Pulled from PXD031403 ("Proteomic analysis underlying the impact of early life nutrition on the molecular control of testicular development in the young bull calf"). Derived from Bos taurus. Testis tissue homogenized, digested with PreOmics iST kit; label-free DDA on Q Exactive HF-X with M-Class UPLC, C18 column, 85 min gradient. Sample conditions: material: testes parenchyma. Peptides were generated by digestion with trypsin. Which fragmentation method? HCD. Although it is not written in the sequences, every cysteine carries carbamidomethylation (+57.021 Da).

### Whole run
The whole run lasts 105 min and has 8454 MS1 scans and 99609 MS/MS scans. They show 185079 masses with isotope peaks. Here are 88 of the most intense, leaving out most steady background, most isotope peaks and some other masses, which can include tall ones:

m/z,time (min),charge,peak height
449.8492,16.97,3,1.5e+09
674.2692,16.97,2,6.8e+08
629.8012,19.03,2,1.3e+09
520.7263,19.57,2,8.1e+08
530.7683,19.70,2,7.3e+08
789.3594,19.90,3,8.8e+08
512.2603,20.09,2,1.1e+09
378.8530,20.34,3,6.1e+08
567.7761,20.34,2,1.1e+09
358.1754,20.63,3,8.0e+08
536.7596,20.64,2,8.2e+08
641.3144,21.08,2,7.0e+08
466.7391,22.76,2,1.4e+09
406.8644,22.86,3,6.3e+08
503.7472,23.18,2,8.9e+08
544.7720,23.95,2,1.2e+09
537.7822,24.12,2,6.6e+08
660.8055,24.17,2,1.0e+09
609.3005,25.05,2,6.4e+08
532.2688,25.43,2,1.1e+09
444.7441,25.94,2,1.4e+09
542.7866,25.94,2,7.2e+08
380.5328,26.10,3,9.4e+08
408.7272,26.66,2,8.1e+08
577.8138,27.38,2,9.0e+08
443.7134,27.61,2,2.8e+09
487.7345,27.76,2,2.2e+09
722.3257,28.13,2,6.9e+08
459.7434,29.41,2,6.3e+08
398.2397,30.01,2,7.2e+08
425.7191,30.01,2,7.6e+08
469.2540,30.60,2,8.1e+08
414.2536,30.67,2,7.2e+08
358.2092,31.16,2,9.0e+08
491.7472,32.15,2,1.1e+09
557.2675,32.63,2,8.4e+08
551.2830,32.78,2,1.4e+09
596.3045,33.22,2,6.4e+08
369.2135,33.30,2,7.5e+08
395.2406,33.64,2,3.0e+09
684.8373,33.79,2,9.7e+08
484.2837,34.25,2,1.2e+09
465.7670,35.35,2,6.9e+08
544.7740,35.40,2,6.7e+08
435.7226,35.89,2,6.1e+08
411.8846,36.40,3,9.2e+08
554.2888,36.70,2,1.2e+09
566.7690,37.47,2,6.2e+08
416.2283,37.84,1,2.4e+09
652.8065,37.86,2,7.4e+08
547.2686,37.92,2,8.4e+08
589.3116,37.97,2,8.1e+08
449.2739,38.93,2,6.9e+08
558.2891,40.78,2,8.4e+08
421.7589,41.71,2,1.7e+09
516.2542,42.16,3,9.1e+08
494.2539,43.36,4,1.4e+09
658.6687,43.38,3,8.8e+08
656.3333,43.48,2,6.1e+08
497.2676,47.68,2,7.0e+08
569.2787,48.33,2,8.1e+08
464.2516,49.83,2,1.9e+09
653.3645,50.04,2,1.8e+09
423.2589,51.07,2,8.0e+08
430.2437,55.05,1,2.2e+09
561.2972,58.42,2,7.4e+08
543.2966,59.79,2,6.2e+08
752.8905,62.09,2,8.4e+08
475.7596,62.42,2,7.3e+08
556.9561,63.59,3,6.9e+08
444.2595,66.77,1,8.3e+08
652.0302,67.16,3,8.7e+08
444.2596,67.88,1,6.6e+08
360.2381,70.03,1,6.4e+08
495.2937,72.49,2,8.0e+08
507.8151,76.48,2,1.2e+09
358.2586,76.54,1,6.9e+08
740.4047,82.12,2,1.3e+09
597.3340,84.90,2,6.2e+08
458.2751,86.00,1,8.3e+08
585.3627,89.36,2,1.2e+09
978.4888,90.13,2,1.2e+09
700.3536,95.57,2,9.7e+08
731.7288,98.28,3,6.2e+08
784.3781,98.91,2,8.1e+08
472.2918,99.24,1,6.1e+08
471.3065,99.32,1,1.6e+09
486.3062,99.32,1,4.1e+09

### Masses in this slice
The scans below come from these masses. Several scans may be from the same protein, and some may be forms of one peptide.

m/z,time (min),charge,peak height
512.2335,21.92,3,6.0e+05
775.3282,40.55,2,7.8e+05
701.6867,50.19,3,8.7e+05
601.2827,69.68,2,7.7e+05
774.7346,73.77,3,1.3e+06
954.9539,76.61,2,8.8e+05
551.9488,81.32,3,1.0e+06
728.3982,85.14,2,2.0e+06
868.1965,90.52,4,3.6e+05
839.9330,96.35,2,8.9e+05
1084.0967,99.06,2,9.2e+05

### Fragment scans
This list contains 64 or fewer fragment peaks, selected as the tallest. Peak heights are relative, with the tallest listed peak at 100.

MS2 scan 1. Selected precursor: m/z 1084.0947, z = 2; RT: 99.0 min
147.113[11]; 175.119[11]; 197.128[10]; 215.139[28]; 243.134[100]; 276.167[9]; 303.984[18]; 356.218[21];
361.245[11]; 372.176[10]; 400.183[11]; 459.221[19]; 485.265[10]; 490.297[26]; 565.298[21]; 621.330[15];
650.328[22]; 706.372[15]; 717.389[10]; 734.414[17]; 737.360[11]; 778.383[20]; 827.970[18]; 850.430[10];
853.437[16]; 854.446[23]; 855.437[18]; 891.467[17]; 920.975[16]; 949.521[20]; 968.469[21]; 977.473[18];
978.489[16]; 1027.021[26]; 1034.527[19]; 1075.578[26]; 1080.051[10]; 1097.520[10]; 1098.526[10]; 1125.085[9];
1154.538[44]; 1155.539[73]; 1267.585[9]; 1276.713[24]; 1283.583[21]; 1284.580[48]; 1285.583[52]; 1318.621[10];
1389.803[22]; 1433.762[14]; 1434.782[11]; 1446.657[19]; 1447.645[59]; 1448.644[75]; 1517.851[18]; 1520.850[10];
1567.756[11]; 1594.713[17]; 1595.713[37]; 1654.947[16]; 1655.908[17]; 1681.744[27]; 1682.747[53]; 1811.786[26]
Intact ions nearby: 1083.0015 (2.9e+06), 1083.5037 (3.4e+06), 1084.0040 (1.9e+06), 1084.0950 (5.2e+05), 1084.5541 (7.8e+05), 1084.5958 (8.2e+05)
Peak labels: 147.113 (y1 +K); 361.245 (y3 +TI); 621.330 (y5 +ME); 734.414 (y6 +L); 1276.713 (y11); 1389.803 (y12 +L); 1517.851 (y13 +Q); 1654.947 (y14 +H); 827.970 (y14(2+)); 400.183 (b4); 650.328 (b6 +LH); 778.383 (b7 +Q); 891.467 (b8 +L); 978.489 (b9 +S); 1433.762 (b13); 717.389 (b13(2+)); 1075.578 (precursor-NH3(2+))
Plausible peptides:
* AQEALHQLSQTLILMETIK: 0.99
From: Perilipin (PLIN3, Q3SX32)
Probable second peptide in the scan: IEIESFYEGEDFSETLTR [z=2] - 175.119 (y1); 243.134 (b2); 276.167 (y2); 356.218 (b3); 490.297 (y4); 706.372 (y6); 853.437 (y7); 968.469 (y8); 1154.538 (y10); 1283.583 (y11)

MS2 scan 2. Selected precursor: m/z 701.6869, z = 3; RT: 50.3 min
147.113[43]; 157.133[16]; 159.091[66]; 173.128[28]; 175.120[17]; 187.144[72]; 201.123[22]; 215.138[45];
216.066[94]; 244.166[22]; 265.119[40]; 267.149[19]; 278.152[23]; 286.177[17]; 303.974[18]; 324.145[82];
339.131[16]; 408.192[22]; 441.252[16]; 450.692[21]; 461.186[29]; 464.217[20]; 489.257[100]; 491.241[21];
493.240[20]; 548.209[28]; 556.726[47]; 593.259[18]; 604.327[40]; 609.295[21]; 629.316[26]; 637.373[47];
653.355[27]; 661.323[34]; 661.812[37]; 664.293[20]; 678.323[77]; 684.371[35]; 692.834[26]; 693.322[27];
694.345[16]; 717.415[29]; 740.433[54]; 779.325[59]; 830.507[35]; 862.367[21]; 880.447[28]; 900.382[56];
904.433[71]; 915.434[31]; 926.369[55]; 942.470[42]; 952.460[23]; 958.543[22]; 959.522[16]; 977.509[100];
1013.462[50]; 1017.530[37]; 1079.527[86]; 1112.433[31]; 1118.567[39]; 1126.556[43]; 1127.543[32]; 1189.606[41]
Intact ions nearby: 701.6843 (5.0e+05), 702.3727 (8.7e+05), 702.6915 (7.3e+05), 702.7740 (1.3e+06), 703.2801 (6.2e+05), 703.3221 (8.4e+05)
Peak labels: 147.113 (y1 +K); 880.447 (y8); 977.509 (y9 +P); 489.257 (y9(2+)); 900.382 (b8); 450.692 (b8(2+)); 1013.462 (b9 +I); 1126.556 (b10 +L); 286.177 (y3-NH3)
Plausible peptides:
* AGNREENEILPPDHLN(deam)GVK: 0.60
From: 45 kDa calcium-binding protein (SDF4, Q3ZBZ1), if the peptide is right

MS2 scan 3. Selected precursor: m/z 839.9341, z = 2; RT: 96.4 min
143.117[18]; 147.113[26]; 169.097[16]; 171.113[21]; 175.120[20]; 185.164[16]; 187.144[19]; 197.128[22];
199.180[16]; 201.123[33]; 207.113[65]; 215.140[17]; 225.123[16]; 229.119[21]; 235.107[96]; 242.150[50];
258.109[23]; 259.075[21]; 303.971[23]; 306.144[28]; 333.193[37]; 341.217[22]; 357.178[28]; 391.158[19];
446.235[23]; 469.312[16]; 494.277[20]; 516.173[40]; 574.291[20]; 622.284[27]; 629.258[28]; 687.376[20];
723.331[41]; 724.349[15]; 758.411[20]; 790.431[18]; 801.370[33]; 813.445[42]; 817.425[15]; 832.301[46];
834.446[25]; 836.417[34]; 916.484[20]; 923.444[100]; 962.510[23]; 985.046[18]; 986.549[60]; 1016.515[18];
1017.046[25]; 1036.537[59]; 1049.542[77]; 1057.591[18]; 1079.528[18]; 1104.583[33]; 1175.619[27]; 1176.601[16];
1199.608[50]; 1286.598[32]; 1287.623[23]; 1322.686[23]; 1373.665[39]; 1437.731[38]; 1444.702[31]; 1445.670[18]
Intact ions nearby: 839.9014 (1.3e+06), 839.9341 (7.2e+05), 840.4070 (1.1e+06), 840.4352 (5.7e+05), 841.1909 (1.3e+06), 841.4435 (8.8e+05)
Peak labels: 147.113 (y1 +K); 817.425 (y7); 1104.583 (y10 +STV); 1175.619 (y11 +A); 1322.686 (y12 +F); 242.150 (b2 +LQ); 357.178 (b3 +D); 225.123 (b2-NH3)
Plausible peptides:
* LQDFASTVELLEEGK: 0.99
From: Myosin-11 (MYH11, A0A3Q1LWN6)
Probable second peptide in the scan: YAASSYLSLTSSDWK [z=2] - 235.107 (b2); 306.144 (b3); 333.193 (y2); 622.284 (y5); 723.331 (y6); 836.417 (y7); 923.444 (y8); 1036.537 (y9); 1373.665 (y12); 1444.702 (y13)

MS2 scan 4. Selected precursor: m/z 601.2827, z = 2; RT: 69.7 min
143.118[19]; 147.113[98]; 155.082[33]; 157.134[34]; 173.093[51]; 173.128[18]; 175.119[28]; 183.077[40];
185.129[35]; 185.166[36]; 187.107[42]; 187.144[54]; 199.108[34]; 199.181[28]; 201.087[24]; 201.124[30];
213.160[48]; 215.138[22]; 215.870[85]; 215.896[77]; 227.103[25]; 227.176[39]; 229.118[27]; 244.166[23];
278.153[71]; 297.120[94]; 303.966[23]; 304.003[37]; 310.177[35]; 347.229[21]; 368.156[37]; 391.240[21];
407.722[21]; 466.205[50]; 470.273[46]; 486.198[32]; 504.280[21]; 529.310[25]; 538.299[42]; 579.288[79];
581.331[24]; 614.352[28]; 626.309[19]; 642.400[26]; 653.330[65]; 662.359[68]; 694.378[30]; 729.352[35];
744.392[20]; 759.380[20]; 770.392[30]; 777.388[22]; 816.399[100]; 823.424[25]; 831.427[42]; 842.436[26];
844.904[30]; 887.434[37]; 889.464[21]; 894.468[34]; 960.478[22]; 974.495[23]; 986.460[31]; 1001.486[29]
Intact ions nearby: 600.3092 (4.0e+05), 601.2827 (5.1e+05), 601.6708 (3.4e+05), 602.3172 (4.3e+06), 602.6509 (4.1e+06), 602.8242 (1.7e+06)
Peak labels: 147.113 (y1 +K); 278.153 (y2 +M); 391.240 (y3 +I); 538.299 (y4 +F); 653.330 (y5 +D); 816.399 (y6 +Y); 887.434 (y7 +A); 1001.486 (y8 +N); 201.087 (b2 +EA); 183.077 (b2-H2O); 297.120 (b3-H2O); 368.156 (b4-H2O); 173.093 (a2)
Plausible peptides:
* EANAYDFIMK: 0.99
From: ATP binding cassette subfamily B member 1 (ABCB1, A0A3Q1MB23)
Probable second peptide in the scan: IDTRNELESYAYSLK [z=3] - 229.118 (b2); 347.229 (y3); 581.331 (y5); 729.352 (b6); 744.392 (y6); 831.427 (y7); 842.436 (b7)

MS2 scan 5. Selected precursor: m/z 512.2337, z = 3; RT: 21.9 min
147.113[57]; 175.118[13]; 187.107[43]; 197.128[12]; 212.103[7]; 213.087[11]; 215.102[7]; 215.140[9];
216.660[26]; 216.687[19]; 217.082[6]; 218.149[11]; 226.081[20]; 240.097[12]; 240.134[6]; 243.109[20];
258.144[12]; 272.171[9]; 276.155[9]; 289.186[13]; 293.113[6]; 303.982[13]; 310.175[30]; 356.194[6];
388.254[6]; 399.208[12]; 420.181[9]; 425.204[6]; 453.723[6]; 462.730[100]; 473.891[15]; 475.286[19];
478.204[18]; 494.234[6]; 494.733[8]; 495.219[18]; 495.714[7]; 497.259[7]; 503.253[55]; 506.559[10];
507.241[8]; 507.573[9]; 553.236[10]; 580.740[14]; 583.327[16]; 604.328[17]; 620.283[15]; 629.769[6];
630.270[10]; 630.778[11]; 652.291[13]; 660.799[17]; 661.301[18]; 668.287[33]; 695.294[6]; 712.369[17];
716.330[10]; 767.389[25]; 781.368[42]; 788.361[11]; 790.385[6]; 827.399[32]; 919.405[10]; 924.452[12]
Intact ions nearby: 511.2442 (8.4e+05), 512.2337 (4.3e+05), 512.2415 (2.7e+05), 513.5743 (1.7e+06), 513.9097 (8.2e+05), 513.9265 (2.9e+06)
Peak labels: none made
Plausible peptides: no reliable match

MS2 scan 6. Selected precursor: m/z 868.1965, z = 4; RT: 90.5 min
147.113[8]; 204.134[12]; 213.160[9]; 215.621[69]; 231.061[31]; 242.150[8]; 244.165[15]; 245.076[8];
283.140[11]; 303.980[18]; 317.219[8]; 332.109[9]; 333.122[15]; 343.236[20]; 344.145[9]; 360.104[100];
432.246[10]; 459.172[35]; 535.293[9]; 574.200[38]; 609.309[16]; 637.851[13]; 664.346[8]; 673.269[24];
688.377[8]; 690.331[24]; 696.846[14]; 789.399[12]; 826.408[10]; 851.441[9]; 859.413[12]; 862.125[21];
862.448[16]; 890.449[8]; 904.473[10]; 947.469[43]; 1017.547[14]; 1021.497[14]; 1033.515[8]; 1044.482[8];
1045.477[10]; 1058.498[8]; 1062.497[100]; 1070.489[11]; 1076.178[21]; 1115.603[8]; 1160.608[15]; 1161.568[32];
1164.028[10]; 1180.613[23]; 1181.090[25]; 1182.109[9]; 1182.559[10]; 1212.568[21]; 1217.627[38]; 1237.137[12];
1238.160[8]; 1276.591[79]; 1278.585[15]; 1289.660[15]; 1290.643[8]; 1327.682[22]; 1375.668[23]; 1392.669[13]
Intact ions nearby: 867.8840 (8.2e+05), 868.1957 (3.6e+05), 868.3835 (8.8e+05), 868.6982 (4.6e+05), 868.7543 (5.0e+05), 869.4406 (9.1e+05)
Peak labels: 147.113 (y1 +K); 244.165 (y2 +P); 1021.497 (y9); 1217.627 (y11 +PV); 609.309 (y11(2+)); 1375.668 (y13 +SA); 213.160 (b2 +VI); 1017.547 (b10); 1161.568 (y23-NH3(2+))
Plausible peptides:
* VIQAQTAFSANPANPAILSEASAPVSQDGNLYPK: 0.60
From: Syndecan binding protein (SDCBP, A0AAA9SP21), if the peptide is right

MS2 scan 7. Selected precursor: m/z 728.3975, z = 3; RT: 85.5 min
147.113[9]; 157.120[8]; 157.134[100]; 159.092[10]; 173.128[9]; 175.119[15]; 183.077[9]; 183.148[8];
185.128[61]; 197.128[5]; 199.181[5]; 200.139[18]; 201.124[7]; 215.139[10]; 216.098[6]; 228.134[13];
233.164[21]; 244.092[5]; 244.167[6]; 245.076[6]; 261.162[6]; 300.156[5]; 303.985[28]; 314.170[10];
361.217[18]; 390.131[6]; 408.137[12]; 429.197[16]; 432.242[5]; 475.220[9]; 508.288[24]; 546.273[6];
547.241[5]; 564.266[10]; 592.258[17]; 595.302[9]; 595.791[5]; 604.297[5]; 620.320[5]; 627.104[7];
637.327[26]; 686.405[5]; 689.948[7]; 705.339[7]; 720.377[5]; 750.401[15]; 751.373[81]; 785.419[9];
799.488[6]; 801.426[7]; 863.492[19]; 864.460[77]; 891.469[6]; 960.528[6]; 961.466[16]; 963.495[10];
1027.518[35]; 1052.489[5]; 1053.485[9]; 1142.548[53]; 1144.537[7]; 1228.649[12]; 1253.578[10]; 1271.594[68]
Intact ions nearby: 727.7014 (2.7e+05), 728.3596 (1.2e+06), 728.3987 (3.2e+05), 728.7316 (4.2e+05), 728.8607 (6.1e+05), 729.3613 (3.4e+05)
Compared with scan 1, this peptide measures about 16.00 Da heavier. The peaks in common include that scan's b8 and y1. Moved by the same mass: that scan's y5 to 637.327, y6 to 750.401.
Peak labels: 147.113 (y1 +K); 637.327 (y5); 750.401 (y6 +L); 863.492 (y7 +I); 432.242 (y7(2+)); 891.469 (b8); 604.297 (b11(2+) +SQT); 686.405 (y6-CH4SO); 799.488 (y7-CH4SO); 183.077 (b2-NH3); 961.466 (b9-NH3); 595.302 (b11-H2O(2+)); 595.791 (b11-NH3(2+))
Plausible peptides:
* AQEALHQLSQTLILM(ox)ETIK: 0.90
From: Perilipin (PLIN3, Q3SX32)

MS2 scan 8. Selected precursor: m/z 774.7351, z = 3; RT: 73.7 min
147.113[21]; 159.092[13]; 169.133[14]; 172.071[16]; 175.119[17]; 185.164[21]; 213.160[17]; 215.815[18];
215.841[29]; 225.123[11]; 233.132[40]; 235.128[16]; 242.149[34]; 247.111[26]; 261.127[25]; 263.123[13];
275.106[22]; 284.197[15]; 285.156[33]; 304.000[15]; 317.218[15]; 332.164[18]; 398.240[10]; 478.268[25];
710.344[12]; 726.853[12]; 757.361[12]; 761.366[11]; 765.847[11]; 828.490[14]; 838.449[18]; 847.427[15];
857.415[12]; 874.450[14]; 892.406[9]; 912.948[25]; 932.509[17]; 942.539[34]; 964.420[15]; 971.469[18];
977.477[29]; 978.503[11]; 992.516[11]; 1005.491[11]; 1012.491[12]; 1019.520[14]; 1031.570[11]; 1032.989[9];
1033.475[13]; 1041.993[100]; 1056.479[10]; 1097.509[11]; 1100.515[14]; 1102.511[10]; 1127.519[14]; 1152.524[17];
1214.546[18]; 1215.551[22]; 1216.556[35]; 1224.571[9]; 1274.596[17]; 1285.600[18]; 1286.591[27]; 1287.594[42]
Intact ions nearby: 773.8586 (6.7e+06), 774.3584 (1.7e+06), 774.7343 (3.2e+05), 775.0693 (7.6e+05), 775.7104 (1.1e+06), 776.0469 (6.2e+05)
Peak labels: 147.113 (y1 +K); 317.218 (y3 +GL); 828.490 (y8); 942.539 (y9 +N); 1019.520 (y18(2+)); 172.071 (b2 +NG); 285.156 (b3 +L); 398.240 (b4 +L); 992.516 (b9)
Plausible peptides:
* NGLLTEHNICEVNGQNVIGLK: 0.90
From: Syndecan binding protein (SDCBP, A0AAA9SP21)

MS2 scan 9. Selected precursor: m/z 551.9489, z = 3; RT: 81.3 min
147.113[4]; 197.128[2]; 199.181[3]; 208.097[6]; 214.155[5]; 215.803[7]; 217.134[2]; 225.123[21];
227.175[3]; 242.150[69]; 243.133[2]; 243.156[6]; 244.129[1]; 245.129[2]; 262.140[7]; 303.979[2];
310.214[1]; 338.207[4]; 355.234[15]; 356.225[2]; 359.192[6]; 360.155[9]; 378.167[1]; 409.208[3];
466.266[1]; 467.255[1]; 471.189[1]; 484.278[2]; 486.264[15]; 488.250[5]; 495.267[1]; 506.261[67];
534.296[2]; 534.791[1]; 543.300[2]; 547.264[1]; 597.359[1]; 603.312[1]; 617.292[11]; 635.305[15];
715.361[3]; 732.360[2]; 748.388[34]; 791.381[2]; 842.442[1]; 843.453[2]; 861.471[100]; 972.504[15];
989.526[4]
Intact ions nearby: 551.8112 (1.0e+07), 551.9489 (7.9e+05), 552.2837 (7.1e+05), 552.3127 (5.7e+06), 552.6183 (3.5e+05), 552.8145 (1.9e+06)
Peak labels: 147.113 (y1 +K); 262.140 (y2 +D); 359.192 (y3 +P); 603.312 (y5 +ML); 732.360 (y6 +E); 244.129 (y2-H2O); 488.250 (y8-NH3(2+)); 547.264 (b5-H2O); 791.381 (b7-H2O)
Plausible peptides:
* EANIHPFIEMLPDK: 0.90
From: ATP binding cassette subfamily B member 1 (ABCB1, A0A3Q1MB23)
Probable second peptide in the scan: LQLLEPFDK [z=2] - 242.150 (b2); 355.234 (b3); 409.208 (y3); 506.261 (y4); 597.359 (b5); 635.305 (y5); 748.388 (y6); 861.471 (y7); 989.526 (y8)

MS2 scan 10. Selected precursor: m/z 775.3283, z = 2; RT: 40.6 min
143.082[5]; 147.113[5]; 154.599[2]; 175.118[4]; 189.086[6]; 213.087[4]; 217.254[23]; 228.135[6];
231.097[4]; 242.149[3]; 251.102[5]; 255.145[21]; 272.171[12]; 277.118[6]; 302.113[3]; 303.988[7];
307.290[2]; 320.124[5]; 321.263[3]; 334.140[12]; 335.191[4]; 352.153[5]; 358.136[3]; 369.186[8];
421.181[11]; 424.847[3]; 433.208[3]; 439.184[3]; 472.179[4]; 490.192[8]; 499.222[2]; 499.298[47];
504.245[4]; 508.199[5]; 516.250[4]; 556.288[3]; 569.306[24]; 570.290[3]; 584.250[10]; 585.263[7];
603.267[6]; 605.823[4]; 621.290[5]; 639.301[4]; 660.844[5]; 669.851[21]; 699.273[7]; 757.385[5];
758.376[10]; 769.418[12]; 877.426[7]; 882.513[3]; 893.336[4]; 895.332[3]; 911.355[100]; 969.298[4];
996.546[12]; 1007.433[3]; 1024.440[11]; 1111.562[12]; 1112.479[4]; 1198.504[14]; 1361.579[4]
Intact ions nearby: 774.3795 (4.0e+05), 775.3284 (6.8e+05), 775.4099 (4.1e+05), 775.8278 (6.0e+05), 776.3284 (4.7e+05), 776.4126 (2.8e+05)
Peak labels: 147.113 (y1 +K); 421.181 (y3 +NC); 584.250 (y4 +Y); 699.273 (y5 +D); 911.355 (y7 +PD); 1024.440 (y8 +L); 1198.504 (y10 +SS); 1361.579 (y11 +Y); 189.086 (b2 +ST); 352.153 (b3 +Y); 439.184 (b4 +S); 639.301 (b6 +SL); 893.336 (y7-H2O); 1007.433 (y8-NH3); 334.140 (b3-H2O); 508.199 (b5-H2O); 621.290 (b6-H2O)
Plausible peptides:
* STYSSLPDDYNCK: 0.99
From: Large ribosomal subunit protein mL42 (MRPL42, P82927)

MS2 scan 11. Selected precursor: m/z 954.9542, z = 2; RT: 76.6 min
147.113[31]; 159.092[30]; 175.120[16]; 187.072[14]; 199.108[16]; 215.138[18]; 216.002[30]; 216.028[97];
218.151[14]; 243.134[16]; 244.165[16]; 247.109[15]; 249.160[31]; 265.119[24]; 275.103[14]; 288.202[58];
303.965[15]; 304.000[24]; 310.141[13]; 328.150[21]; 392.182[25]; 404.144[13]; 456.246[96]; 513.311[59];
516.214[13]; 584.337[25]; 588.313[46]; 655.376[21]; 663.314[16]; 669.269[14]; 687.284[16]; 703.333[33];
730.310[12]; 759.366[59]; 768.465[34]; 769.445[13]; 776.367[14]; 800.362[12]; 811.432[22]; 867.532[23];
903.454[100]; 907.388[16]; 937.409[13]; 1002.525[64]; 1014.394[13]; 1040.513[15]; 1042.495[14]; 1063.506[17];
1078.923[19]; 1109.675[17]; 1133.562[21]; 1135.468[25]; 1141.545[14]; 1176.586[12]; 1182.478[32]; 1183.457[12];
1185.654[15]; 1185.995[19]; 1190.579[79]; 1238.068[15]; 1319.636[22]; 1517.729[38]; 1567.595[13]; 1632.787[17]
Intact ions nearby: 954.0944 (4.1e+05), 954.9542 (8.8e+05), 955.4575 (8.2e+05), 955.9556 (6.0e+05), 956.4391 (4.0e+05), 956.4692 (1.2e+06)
Peak labels: 175.120 (y1 +R); 288.202 (y2 +I); 588.313 (y5 +GQD); 703.333 (y6 +D); 903.454 (y8 +SI); 1002.525 (y9 +V); 1133.562 (y10 +M); 1190.579 (y11 +G); 1319.636 (y12 +E); 1517.729 (y14 +PT); 759.366 (y14(2+)); 392.182 (b3 +LYD); 907.388 (b8); 249.160 (a2); 310.141 (internal PTE-H2O); 328.150 (internal PTE); 516.214 (internal PTEGM)
Plausible peptides:
* LYDPTEGMVSIDGQDIR: 0.99
From: ATP binding cassette subfamily B member 1 (ABCB1, A0A3Q1MB23)

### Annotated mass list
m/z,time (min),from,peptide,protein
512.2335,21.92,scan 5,no label,-
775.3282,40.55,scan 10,STYSSLPDDYNCK,MRPL42
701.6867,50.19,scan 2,AGNREENEILPPDHLN(deam)GVK (uncertain),"SDF4, if the peptide is right"
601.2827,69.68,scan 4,EANAYDFIMK,ABCB1
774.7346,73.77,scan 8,NGLLTEHNICEVNGQNVIGLK,SDCBP
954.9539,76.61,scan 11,LYDPTEGMVSIDGQDIR,ABCB1
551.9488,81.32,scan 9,EANIHPFIEMLPDK,ABCB1
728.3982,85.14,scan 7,AQEALHQLSQTLILM(ox)ETIK,PLIN3
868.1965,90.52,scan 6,VIQAQTAFSANPANPAILSEASAPVSQDGNLYPK (uncertain),"SDCBP, if the peptide is right"
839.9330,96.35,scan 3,LQDFASTVELLEEGK,MYH11
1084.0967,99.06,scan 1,AQEALHQLSQTLILMETIK,PLIN3

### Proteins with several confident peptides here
- Scans 4, 9 and 11: 3 peptides of ATP binding cassette subfamily B member 1 (ABCB1, A0A3Q1MB23). These scans cover residues 451-467, 514-523 and 1133-1146 of its 1267 residues.